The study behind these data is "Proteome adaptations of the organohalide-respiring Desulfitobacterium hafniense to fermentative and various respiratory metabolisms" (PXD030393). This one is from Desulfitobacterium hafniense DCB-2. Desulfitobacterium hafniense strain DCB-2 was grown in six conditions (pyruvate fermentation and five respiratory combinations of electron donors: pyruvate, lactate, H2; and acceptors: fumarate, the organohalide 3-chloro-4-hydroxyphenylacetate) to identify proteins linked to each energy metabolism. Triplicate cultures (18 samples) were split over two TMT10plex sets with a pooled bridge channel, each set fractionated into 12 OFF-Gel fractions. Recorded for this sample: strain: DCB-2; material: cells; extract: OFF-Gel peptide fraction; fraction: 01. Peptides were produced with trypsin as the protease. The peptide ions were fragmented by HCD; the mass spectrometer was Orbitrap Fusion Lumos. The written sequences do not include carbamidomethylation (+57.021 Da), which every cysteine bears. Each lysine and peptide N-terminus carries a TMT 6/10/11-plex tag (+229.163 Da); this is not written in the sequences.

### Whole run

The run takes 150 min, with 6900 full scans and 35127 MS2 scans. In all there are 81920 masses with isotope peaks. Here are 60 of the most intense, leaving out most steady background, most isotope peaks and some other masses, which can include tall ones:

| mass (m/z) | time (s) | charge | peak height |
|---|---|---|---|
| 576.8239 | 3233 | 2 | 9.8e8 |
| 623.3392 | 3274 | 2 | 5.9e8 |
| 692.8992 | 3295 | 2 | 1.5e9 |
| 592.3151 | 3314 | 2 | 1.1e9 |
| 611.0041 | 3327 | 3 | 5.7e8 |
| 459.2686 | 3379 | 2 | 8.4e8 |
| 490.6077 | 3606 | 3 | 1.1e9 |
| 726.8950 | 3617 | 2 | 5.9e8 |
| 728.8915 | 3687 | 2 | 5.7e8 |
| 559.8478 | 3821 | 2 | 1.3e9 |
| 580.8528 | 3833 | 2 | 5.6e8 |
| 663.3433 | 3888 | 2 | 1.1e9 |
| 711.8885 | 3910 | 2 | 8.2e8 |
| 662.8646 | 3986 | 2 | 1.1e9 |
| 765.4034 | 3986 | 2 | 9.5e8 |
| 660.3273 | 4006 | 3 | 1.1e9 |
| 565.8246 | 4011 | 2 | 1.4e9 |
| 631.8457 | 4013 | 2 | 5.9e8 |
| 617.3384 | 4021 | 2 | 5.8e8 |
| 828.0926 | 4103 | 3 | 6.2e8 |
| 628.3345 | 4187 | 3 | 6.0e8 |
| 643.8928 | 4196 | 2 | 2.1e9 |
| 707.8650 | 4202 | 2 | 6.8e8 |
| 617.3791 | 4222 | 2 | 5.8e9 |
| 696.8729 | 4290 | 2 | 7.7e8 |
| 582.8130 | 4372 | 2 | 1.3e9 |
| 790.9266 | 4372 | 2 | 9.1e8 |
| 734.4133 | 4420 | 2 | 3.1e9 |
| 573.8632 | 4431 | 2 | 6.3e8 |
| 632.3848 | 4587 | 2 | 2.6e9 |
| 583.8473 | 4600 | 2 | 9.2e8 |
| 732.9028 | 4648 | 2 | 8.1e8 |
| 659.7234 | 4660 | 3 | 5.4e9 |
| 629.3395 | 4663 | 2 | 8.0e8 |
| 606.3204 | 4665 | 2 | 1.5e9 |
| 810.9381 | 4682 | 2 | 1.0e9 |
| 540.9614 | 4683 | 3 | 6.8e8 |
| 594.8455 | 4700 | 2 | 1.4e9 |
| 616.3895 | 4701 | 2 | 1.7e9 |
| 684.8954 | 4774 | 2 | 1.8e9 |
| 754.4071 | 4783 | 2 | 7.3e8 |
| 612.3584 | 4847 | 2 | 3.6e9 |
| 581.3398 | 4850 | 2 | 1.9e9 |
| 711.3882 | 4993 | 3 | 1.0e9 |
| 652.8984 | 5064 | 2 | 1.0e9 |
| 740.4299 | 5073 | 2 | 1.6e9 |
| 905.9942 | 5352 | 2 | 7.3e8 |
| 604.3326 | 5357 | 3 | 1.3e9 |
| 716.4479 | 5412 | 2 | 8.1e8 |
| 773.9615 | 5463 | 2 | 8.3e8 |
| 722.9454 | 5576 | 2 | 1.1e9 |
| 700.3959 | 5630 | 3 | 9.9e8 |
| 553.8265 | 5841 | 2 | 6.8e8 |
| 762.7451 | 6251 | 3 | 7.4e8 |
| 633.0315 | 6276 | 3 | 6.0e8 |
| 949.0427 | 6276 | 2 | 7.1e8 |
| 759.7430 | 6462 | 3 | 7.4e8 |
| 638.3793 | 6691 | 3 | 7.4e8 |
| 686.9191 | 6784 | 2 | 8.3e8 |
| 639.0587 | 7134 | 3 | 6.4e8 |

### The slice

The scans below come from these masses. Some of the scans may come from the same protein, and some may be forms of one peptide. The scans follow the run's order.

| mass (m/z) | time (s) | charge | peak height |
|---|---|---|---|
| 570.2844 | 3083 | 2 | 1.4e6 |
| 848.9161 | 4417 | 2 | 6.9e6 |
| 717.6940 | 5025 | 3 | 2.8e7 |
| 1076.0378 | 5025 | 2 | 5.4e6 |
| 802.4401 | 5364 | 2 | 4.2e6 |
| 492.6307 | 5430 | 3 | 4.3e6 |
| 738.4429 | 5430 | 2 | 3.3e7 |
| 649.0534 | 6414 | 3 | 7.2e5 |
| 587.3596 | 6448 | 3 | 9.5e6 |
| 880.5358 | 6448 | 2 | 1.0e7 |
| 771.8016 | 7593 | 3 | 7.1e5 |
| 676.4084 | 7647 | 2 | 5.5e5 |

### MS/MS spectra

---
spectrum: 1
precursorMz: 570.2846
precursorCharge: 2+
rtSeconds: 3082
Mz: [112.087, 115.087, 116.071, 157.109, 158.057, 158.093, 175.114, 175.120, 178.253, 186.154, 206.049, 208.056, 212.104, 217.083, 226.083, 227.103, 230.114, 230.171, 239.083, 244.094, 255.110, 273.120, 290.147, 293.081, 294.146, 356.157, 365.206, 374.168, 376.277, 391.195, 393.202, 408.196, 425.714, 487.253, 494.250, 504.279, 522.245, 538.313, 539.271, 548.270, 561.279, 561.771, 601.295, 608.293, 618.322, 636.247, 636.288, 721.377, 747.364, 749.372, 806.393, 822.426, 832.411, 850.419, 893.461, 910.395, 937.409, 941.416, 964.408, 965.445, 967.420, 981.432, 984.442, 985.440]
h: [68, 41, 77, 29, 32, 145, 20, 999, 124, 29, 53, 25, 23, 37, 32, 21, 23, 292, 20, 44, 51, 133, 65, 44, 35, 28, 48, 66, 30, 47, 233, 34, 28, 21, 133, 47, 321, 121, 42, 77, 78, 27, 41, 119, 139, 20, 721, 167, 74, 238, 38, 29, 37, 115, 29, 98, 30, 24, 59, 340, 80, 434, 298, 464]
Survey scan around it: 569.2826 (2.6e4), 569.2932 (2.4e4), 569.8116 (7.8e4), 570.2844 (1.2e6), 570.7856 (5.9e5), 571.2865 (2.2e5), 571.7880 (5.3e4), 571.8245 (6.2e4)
Identified fragments: y_1 = 175.120 | y_2 = 290.147 | y_3 = 391.195 | y_4 = 504.279 | y_5 = 618.322 | y_6 = 747.364 | b_1 = 393.202 | b_2 = 522.245 | b_3 = 636.288 | b_4 = 749.372 | b_5 = 850.419 | b_6 = 965.445 | y_1-18 = 157.109 | y_1-17 = 158.093 | y_2-17 = 273.120 | y_3-17 = 374.168 | y_4-17 = 487.253 | y_5-17 = 601.295 | b_5-18 = 832.411 | a_1 = 365.206 | a_2 = 494.250 | a_3 = 608.293 | a_4 = 721.377 | a_5 = 822.426 | precursor-18^2 = 561.279 | precursor-17^2 = 561.771 | internal TD = 217.083 | internal EN-18 = 226.083 | internal EN = 244.094 | R-17 immonium = 112.087 | tag ion = 230.171
Candidate: M[+31.9898]ENLTDR
Probability: 0.90
Next best: none
From: DUF1573 domain-containing protein (Dhaf_0391, B8G1T5)

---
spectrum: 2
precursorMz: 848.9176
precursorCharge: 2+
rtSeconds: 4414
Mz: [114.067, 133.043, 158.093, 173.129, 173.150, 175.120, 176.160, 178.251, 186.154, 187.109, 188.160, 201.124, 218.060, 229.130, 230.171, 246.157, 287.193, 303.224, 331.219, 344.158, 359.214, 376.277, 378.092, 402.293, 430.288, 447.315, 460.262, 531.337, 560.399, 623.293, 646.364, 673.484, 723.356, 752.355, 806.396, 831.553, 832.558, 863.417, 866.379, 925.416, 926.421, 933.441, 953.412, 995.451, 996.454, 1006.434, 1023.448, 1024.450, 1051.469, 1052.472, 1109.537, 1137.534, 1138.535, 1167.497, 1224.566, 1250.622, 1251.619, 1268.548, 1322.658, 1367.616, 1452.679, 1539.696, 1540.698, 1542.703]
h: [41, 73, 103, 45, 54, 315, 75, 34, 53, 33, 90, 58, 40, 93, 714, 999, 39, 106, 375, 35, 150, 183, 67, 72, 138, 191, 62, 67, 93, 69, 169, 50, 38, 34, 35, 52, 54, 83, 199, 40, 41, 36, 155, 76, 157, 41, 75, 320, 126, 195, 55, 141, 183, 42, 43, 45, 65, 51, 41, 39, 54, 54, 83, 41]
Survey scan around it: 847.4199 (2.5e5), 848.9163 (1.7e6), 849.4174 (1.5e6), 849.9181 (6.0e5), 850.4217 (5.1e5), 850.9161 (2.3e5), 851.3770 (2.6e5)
Identified fragments: y_1 = 175.120 | y_2 = 246.157 | y_9 = 1051.469 | b_1 = 331.219 | b_2 = 430.288 | b_3 = 531.337 | b_4 = 646.364 | b_5 = 806.396 | b_6 = 863.417 | b_7 = 1023.448 | y_1-17 = 158.093 | y_2-17 = 229.130 | y_3-17 = 344.158 | a_1 = 303.224 | a_2 = 402.293 | a_7 = 995.451 | internal CGC = 378.092 | C(cam) immonium = 133.043 | tag ion = 230.171
Candidate: TVTDCGCLSIDAR
Probability: 0.99
Next best: none
From: DUF1573 domain-containing protein (Dhaf_0391, B8G1T5)

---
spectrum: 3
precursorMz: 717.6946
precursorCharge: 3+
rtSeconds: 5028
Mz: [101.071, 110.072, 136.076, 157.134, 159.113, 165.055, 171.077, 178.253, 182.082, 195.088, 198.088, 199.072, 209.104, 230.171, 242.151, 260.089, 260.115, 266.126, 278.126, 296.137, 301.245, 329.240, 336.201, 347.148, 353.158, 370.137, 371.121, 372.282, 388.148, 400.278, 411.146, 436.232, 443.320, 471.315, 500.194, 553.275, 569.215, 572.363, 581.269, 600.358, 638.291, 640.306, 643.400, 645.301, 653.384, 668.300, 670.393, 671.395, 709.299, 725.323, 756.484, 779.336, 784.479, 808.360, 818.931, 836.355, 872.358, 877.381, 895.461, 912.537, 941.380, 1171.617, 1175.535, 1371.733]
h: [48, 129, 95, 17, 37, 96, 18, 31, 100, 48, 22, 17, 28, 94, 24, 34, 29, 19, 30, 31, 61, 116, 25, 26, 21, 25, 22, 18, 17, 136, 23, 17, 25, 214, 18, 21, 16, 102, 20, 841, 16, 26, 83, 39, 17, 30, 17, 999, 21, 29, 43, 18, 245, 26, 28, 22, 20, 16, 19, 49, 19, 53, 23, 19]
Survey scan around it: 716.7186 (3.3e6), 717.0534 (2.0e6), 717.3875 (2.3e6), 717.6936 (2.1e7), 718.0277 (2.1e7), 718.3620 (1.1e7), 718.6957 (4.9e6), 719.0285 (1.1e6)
Identified fragments: y_1 = 182.082 | y_6 = 709.299 | b_1 = 329.240 | b_2 = 400.278 | b_3 = 471.315 | b_4 = 600.358 | b_5 = 671.395 | b_6 = 784.479 | b_7 = 912.537 | b_10 = 1171.617 | b_12 = 1371.733 | b_15^2 = 818.931 | y_6-64 = 645.301 | y_12-64 = 1175.535 | b_5-18 = 653.384 | a_1 = 301.245 | a_2 = 372.282 | a_3 = 443.320 | a_4 = 572.363 | a_5 = 643.400 | a_6 = 756.484 | internal HG = 195.088 | internal AH = 209.104 | internal IQ = 242.151 | internal SGD = 260.089 | internal AHG = 266.126 | internal SAH-18 = 278.126 | internal SAH = 296.137 | internal SAHG = 353.158 | internal QSGD = 388.148 | Q immonium = 101.071 | H immonium = 110.072 | Y immonium = 136.076 | tag ion = 230.171
Candidate: VAAEAIQSGDLSAHGM[+15.9949]SVY
Probability: 0.95
Next best: none
From: Electron-transferring-flavoprotein dehydrogenase (Dhaf_2774, B8FX79)

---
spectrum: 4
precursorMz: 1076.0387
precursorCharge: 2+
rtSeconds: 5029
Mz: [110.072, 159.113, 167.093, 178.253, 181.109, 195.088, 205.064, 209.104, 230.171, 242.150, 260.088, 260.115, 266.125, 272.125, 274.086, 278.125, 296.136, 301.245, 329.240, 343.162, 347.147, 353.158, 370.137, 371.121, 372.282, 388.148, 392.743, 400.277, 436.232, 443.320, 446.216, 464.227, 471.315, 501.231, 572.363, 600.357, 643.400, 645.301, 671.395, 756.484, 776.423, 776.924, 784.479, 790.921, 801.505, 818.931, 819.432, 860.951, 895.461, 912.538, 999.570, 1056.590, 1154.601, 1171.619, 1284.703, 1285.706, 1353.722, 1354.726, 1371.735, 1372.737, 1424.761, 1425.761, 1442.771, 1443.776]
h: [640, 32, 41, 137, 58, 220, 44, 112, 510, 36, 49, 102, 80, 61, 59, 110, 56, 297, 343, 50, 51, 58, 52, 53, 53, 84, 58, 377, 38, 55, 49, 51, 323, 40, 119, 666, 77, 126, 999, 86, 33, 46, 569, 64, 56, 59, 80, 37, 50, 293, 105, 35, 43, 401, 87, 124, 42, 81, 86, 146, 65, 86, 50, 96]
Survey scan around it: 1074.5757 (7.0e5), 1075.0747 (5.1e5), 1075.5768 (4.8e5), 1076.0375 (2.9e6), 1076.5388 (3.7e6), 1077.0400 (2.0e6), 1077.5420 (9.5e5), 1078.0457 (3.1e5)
The same neutral mass as scan 3, at another charge and at about the same time. Recurring here: that scan's b_3, b_4, b_5, b_6, b_7, b_10, b_12 and b_15^2.
Identified fragments: b_1 = 329.240 | b_2 = 400.277 | b_3 = 471.315 | b_4 = 600.357 | b_5 = 671.395 | b_6 = 784.479 | b_7 = 912.538 | b_8 = 999.570 | b_9 = 1056.590 | b_10 = 1171.619 | b_11 = 1284.703 | b_12 = 1371.735 | b_13 = 1442.771 | b_15^2 = 818.931 | y_6-64 = 645.301 | b_10-17 = 1154.601 | b_12-18 = 1353.722 | b_13-18 = 1424.761 | a_1 = 301.245 | a_2 = 372.282 | a_3 = 443.320 | a_4 = 572.363 | a_5 = 643.400 | a_6 = 756.484 | internal HG-28 = 167.093 | internal AH-28 = 181.109 | internal HG = 195.088 | internal GM[+15.9949] = 205.064 | internal AH = 209.104 | internal IQ = 242.150 | internal SGD = 260.088 | internal AHG = 266.125 | internal AAE = 272.125 | internal SAH-18 = 278.125 | internal SAH = 296.136 | internal AAEA = 343.162 | internal SAHG = 353.158 | internal QSGD = 388.148 | H immonium = 110.072 | tag ion = 230.171 | b_15^2+i = 819.432 | b_11+i = 1285.706 | b_13-18+i = 1425.761
Candidate: VAAEAIQSGDLSAHGM[+15.9949]SVY
Probability: 0.98
Next best: none
From: Electron-transferring-flavoprotein dehydrogenase (Dhaf_2774, B8FX79)

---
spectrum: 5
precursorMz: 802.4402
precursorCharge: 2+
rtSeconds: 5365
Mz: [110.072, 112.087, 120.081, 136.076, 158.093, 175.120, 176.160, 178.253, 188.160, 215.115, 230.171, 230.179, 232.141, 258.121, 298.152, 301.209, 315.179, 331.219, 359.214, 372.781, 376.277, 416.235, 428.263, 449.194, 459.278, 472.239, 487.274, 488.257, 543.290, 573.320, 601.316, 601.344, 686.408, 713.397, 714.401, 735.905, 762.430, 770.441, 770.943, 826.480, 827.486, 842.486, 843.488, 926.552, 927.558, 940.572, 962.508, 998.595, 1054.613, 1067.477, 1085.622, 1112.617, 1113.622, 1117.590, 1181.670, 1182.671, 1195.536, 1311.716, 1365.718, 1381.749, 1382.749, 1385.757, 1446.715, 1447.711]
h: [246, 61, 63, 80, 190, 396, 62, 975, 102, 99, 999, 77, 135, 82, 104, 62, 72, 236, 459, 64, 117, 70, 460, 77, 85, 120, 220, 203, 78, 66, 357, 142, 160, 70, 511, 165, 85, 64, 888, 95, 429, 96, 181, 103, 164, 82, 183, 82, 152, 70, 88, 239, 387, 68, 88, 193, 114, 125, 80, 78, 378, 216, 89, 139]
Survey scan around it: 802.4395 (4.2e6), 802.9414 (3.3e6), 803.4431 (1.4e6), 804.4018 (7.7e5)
Identified fragments: y_1 = 175.120 | y_2 = 232.141 | b_1 = 359.214 | b_2 = 487.274 | b_3 = 601.316 | b_4 = 714.401 | b_5 = 827.486 | b_6 = 926.552 | b_8 = 1112.617 | y_1-17 = 158.093 | y_2-17 = 215.115 | y_3-64 = 315.179 | y_4-64 = 428.263 | y_5-64 = 543.290 | y_7-64 = 713.397 | y_8-64 = 826.480 | y_11-64 = 1181.670 | a_1 = 331.219 | a_2 = 459.278 | a_3 = 573.320 | a_4 = 686.408 | precursor-64^2 = 770.441 | R-17 immonium = 112.087 | tag ion = 230.171
Candidate: EQNILVADLM[+15.9949]GR
Probability: 0.99
Next best: none
From: Lipid II isoglutaminyl synthase (glutamine-hydrolyzing) subunit GatD (gatD, B8G284)

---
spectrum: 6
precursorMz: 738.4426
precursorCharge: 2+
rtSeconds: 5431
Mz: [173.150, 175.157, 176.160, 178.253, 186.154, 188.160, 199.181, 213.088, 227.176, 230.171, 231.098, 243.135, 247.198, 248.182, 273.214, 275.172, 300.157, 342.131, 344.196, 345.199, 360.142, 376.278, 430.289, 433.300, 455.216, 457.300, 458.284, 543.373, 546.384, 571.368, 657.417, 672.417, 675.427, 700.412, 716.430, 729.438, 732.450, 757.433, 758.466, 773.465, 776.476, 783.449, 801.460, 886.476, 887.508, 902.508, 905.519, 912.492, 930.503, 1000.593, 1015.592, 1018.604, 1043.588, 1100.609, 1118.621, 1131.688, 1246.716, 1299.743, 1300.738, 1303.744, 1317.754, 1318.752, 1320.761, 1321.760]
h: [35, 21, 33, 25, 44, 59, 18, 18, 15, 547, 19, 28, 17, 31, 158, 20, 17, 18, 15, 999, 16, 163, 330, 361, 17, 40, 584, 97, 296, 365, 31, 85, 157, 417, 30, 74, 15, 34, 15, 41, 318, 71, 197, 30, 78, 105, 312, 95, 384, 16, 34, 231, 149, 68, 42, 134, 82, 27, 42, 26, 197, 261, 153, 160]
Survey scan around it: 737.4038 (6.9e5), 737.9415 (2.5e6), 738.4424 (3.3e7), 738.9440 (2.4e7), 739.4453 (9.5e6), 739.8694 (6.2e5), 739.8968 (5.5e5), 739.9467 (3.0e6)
Identified fragments: y_1 = 376.278 | y_2 = 433.300 | y_3 = 546.384 | y_4 = 675.427 | y_5 = 776.476 | y_6 = 905.519 | y_7 = 1018.604 | y_8 = 1131.688 | b_1 = 345.199 | b_2 = 458.284 | b_3 = 571.368 | b_4 = 700.412 | b_5 = 801.460 | b_6 = 930.503 | b_7 = 1043.588 | b_8 = 1100.609 | y_4-18 = 657.417 | y_5-18 = 758.466 | y_6-18 = 887.508 | y_7-18 = 1000.593 | b_5-18 = 783.449 | b_6-18 = 912.492 | a_2 = 430.289 | a_3 = 543.373 | a_4 = 672.417 | a_5 = 773.465 | a_6 = 902.508 | a_7 = 1015.592 | precursor-18^2 = 729.438 | internal II-28 = 199.181 | internal ET-18 = 213.088 | internal II = 227.176 | internal ET = 231.098 | internal IE = 243.135 | internal ELG = 300.157 | internal ETE-18 = 342.131 | internal ETE = 360.142 | tag ion = 230.171
Candidate: DIIETELGK
Probability: 0.99
Next best: none
From: DUF1573 domain-containing protein (Dhaf_0391, B8G1T5)

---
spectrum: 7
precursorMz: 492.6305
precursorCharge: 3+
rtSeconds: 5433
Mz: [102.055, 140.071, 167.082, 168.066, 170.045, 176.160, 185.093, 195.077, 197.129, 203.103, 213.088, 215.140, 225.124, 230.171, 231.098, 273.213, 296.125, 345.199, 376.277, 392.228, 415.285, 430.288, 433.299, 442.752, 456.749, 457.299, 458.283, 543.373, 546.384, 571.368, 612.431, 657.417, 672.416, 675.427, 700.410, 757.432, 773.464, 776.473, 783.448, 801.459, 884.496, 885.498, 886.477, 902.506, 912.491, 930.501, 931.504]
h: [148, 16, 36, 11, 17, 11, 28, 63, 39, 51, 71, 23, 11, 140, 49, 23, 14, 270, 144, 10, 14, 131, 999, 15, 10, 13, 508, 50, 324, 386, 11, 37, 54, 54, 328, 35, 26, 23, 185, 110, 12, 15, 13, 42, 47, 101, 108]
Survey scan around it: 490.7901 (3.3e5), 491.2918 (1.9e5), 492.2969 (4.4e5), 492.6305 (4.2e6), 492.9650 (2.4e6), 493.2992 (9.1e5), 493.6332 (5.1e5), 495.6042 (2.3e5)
Same neutral mass as scan 6, at another charge and at about the same time. Recurring here: that scan's b_4, b_5, b_6, y_1, y_2, y_3, y_4 and y_5.
Identified fragments: y_1 = 376.277 | y_2 = 433.299 | y_3 = 546.384 | y_4 = 675.427 | y_5 = 776.473 | b_1 = 345.199 | b_2 = 458.283 | b_3 = 571.368 | b_4 = 700.410 | b_5 = 801.459 | b_6 = 930.501 | y_2-18 = 415.285 | y_4-18 = 657.417 | b_5-18 = 783.448 | b_6-18 = 912.491 | a_2 = 430.288 | a_3 = 543.373 | a_4 = 672.416 | a_5 = 773.464 | a_6 = 902.506 | internal ET-28 = 203.103 | internal ET-18 = 213.088 | internal ET = 231.098 | E immonium = 102.055 | tag ion = 230.171 | b_6+i = 931.504
Candidate: DIIETELGK
Probability: 0.99
Next best: none
From: DUF1573 domain-containing protein (Dhaf_0391, B8G1T5)

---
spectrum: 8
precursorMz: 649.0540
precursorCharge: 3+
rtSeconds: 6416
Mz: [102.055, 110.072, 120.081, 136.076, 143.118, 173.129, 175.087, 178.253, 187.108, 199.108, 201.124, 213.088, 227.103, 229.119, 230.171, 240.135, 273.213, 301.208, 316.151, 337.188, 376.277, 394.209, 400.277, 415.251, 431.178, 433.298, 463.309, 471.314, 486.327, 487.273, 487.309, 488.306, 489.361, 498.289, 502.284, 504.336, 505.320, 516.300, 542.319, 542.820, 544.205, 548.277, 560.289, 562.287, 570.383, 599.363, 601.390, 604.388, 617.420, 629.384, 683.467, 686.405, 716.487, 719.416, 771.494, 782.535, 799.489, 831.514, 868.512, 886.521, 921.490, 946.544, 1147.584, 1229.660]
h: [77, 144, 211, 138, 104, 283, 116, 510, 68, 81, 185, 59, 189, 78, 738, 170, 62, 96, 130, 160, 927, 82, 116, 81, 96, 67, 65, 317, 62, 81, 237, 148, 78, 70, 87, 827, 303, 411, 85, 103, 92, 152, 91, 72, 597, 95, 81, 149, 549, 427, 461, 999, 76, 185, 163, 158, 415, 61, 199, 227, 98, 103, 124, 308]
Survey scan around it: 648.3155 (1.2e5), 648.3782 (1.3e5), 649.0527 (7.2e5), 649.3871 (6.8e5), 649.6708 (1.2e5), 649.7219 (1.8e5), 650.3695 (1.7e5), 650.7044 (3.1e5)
Identified fragments: y_1 = 376.277 | y_2 = 504.336 | y_3 = 617.420 | y_4 = 716.487 | y_5 = 831.514 | y_6 = 946.544 | b_1 = 301.208 | b_2 = 415.251 | b_3 = 516.300 | b_4 = 629.384 | b_5 = 686.405 | b_6 = 799.489 | b_7 = 886.521 | b_10 = 1229.660 | y_2-18 = 486.327 | y_2-17 = 487.309 | b_3-18 = 498.289 | b_7-18 = 868.512 | a_1 = 273.213 | a_3 = 488.306 | a_4 = 601.390 | a_6 = 771.494 | internal IS-28 = 173.129 | internal IS = 201.124 | internal LD = 229.119 | internal SLD = 316.151 | internal SLDD = 431.178 | tag ion = 230.171
Candidate: ANTLGISLDDVIQK
Probability: 0.99
Next best: none
From: DUF1573 domain-containing protein (Dhaf_0391, B8G1T5)

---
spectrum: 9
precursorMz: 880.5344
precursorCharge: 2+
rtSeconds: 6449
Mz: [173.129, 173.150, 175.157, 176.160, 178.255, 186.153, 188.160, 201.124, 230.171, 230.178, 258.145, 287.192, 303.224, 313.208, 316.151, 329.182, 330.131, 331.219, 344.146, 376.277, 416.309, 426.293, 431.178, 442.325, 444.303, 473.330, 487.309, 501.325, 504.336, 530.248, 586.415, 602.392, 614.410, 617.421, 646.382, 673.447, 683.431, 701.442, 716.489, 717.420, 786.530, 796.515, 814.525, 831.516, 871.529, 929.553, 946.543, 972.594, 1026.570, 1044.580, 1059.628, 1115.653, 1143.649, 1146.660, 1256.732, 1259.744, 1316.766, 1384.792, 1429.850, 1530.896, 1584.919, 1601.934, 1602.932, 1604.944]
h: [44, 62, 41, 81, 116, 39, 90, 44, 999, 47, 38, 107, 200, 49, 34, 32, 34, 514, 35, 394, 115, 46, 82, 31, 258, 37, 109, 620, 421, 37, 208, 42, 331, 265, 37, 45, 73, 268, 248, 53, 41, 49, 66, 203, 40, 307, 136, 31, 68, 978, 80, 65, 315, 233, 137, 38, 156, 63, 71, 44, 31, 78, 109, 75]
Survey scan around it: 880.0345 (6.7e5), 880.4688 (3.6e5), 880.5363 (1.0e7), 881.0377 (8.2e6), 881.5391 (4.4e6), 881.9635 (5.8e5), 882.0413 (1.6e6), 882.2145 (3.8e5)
Compared with scan 8, this peptide measures about 185.09 Da lighter. Shared peaks include that scan's y_1, y_2, y_3, y_4, y_5 and y_6. Moved by the same mass: scan 8's b_3 to 331.219 (b_1 here), b_4 to 444.303 (b_2 here), b_5 to 501.325 (b_3 here), b_6 to 614.410 (b_4 here), b_7 to 701.442 (b_5 here).
Identified fragments: y_1 = 376.277 | y_2 = 504.336 | y_3 = 617.421 | y_4 = 716.489 | y_5 = 831.516 | y_6 = 946.543 | y_7 = 1059.628 | y_8 = 1146.660 | y_9 = 1259.744 | y_10 = 1316.766 | y_11 = 1429.850 | b_1 = 331.219 | b_2 = 444.303 | b_3 = 501.325 | b_4 = 614.410 | b_5 = 701.442 | b_6 = 814.525 | b_7 = 929.553 | b_8 = 1044.580 | b_9 = 1143.649 | b_10 = 1256.732 | b_11 = 1384.792 | y_2-17 = 487.309 | b_2-18 = 426.293 | b_5-18 = 683.431 | b_6-18 = 796.515 | b_8-18 = 1026.570 | a_1 = 303.224 | a_2 = 416.309 | a_3 = 473.330 | a_4 = 586.415 | a_5 = 673.447 | a_6 = 786.530 | a_9 = 1115.653 | precursor-18^2 = 871.529 | internal IS-28 = 173.129 | internal IS = 201.124 | internal GIS = 258.145 | internal SLD = 316.151 | internal DDV = 330.131 | internal LDD = 344.146 | internal SLDD = 431.178 | tag ion = 230.171
Candidate: TLGISLDDVIQK
Probability: 0.99
Next best: none
From: DUF1573 domain-containing protein (Dhaf_0391, B8G1T5)

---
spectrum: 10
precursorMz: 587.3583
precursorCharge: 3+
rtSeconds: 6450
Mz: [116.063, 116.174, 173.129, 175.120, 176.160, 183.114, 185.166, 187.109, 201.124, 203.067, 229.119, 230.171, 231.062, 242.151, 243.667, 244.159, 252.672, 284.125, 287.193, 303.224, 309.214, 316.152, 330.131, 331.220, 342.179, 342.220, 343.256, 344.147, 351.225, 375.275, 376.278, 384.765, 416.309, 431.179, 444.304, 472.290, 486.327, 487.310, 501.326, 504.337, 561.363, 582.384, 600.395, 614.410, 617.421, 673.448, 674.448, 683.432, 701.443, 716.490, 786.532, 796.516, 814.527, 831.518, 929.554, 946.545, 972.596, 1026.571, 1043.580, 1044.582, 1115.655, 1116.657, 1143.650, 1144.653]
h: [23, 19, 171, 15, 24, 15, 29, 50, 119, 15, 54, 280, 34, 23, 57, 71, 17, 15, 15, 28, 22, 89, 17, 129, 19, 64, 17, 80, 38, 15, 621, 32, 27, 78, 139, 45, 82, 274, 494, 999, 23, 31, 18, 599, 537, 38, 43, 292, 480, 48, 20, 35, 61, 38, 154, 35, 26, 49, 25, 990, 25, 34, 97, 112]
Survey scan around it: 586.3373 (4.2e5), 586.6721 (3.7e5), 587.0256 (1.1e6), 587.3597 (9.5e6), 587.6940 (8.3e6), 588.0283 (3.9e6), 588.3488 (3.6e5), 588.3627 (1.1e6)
Same neutral mass as scan 9, at another charge and at about the same time. The peaks in common include that scan's b_8, b_9, y_1, y_2, y_3, y_4, y_5 and y_6.
Identified fragments: y_1 = 376.278 | y_2 = 504.337 | y_2^2 = 252.672 | y_3 = 617.421 | y_3^2 = 309.214 | y_4 = 716.490 | y_5 = 831.518 | y_6 = 946.545 | b_1 = 331.220 | b_2 = 444.304 | b_3 = 501.326 | b_4 = 614.410 | b_5 = 701.443 | b_6 = 814.527 | b_7 = 929.554 | b_8 = 1044.582 | b_9 = 1143.650 | y_2-18 = 486.327 | y_2-17 = 487.310 | y_2-17^2 = 244.159 | y_3-17 = 600.395 | b_5-18 = 683.432 | b_6-18 = 796.516 | b_8-18 = 1026.571 | a_1 = 303.224 | a_2 = 416.309 | a_5 = 673.448 | a_6 = 786.532 | a_9 = 1115.655 | internal IS-28 = 173.129 | internal IS-18 = 183.114 | internal IS = 201.124 | internal DD-28 = 203.067 | internal LD = 229.119 | internal DD = 231.062 | internal IQ = 242.151 | internal SLD = 316.152 | internal DDV = 330.131 | internal LDD = 344.147 | internal SLDD = 431.179 | tag ion = 230.171 | a_9+i = 1116.657 | b_9+i = 1144.653
Candidate: TLGISLDDVIQK
Probability: 0.99
Next best: none
From: DUF1573 domain-containing protein (Dhaf_0391, B8G1T5)

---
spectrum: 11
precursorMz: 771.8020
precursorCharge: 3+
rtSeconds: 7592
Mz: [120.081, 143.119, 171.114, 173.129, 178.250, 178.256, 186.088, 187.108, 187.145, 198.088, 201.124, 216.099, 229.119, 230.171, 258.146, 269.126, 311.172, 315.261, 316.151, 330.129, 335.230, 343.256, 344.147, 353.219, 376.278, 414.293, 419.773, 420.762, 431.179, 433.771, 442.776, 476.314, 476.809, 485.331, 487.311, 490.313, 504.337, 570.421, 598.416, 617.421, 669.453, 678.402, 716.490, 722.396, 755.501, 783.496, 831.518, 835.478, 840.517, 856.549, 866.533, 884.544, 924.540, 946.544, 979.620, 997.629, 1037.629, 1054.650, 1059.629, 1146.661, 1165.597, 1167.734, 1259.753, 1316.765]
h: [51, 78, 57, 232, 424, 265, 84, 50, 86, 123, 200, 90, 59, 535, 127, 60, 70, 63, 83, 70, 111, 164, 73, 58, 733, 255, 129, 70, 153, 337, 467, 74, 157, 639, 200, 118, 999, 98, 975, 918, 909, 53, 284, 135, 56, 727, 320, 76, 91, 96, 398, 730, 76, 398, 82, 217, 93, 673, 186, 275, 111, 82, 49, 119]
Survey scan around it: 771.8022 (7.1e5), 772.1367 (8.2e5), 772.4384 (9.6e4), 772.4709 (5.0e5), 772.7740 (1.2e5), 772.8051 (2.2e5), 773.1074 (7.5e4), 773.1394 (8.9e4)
Compared with scan 8, the neutral mass is about 368.24 Da heavier. The peaks in common include scan 8's y_1, y_2, y_3, y_4, y_5 and y_6. Shifted by that mass: that scan's b_1 to 669.453 (b_5 here), b_2 to 783.496 (b_6 here), b_3 to 884.544 (b_7 here), b_4 to 997.629 (b_8 here), b_5 to 1054.650 (b_9 here).
Identified fragments: y_1 = 376.278 | y_2 = 504.337 | y_3 = 617.421 | y_4 = 716.490 | y_5 = 831.518 | y_6 = 946.544 | y_7 = 1059.629 | y_8 = 1146.661 | y_9 = 1259.753 | y_10 = 1316.765 | b_1 = 343.256 | b_2 = 414.293 | b_3 = 485.331 | b_4 = 598.416 | b_5 = 669.453 | b_6 = 783.496 | b_7 = 884.544 | b_8 = 997.629 | b_9 = 1054.650 | b_10 = 1167.734 | y_2-17 = 487.311 | b_7-18 = 866.533 | b_8-18 = 979.620 | b_9-17 = 1037.629 | a_1 = 315.261 | a_4 = 570.421 | a_6 = 755.501 | a_7 = 856.549 | internal LG-28 = 143.119 | internal LG = 171.114 | internal IS-28 = 173.129 | internal AN = 186.088 | internal NT-18 = 198.088 | internal IS = 201.124 | internal NT = 216.099 | internal LD = 229.119 | internal GIS = 258.146 | internal SLD = 316.151 | internal DDV = 330.129 | internal LDD = 344.147 | internal SLDD = 431.179 | tag ion = 230.171
Candidate: IAALANTLGISLDDVIQK
Probability: 0.99
Next best: none
From: DUF1573 domain-containing protein (Dhaf_0391, B8G1T5)

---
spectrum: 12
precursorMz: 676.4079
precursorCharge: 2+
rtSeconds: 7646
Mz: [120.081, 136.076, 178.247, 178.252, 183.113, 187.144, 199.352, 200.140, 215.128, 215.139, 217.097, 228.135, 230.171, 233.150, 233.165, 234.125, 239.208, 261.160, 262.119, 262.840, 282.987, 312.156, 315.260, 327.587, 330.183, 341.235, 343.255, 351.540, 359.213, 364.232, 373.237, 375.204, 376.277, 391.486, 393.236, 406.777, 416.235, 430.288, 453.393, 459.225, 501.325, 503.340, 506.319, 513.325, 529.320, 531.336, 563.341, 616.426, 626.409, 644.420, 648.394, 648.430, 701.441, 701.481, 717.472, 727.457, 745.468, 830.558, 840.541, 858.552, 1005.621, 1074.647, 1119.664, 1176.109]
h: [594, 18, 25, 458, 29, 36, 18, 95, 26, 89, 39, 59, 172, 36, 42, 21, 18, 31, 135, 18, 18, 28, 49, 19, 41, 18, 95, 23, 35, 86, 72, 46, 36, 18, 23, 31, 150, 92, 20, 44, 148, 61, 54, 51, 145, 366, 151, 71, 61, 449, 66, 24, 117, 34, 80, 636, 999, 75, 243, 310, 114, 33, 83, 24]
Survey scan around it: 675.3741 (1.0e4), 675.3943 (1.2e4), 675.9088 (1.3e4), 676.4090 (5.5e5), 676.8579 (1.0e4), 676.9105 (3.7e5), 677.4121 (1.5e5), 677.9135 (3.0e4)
Identified fragments: y_2 = 233.150 | b_1 = 343.255 | b_2 = 430.288 | b_3 = 531.336 | b_4 = 644.420 | b_5 = 745.468 | b_6 = 858.552 | b_7 = 1005.621 | b_8 = 1119.664 | y_2-18 = 215.139 | b_3-18 = 513.325 | b_4-18 = 626.409 | b_5-18 = 727.457 | b_6-18 = 840.541 | a_1 = 315.260 | a_3 = 503.340 | a_4 = 616.426 | a_5 = 717.472 | a_6 = 830.558 | internal NL-28 = 200.140 | internal NL = 228.135 | internal IF-28 = 233.165 | internal FN-28 = 234.125 | internal IF = 261.160 | internal FN = 262.119 | internal IFN = 375.204 | F immonium = 120.081 | tag ion = 230.171
Candidate: LSTLTIFNLT
Probability: 0.99
Next best: none
From: DUF1573 domain-containing protein (Dhaf_0391, B8G1T5)

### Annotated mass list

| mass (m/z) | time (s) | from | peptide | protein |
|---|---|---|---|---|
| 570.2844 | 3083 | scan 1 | M[+31.9898]ENLTDR | DUF1573 domain-containing protein (B8G1T5) |
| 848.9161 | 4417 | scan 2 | TVTDCGCLSIDAR | DUF1573 domain-containing protein (B8G1T5) |
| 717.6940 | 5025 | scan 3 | VAAEAIQSGDLSAHGM[+15.9949]SVY | Electron-transferring-flavoprotein dehydrogenase (B8FX79) |
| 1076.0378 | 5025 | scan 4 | VAAEAIQSGDLSAHGM[+15.9949]SVY | Electron-transferring-flavoprotein dehydrogenase (B8FX79) |
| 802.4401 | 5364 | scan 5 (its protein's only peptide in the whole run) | EQNILVADLM[+15.9949]GR | gatD (rests on one peptide) |
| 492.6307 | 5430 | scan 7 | DIIETELGK | DUF1573 domain-containing protein (B8G1T5) |
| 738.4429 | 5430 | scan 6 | DIIETELGK | DUF1573 domain-containing protein (B8G1T5) |
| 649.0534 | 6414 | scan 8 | ANTLGISLDDVIQK | DUF1573 domain-containing protein (B8G1T5) |
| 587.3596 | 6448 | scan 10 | TLGISLDDVIQK | DUF1573 domain-containing protein (B8G1T5) |
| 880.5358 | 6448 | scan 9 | TLGISLDDVIQK | DUF1573 domain-containing protein (B8G1T5) |
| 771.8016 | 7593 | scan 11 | IAALANTLGISLDDVIQK | DUF1573 domain-containing protein (B8G1T5) |
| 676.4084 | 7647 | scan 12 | LSTLTIFNLT | DUF1573 domain-containing protein (B8G1T5) |

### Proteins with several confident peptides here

- Scans 1, 2, 6, 7, 8, 9, 10, 11 and 12: 7 peptides of DUF1573 domain-containing protein (Dhaf_0391, B8G1T5). These scans cover residues 1-7, 43-55, 86-94, 99-116 and 121-130 of its 130 residues.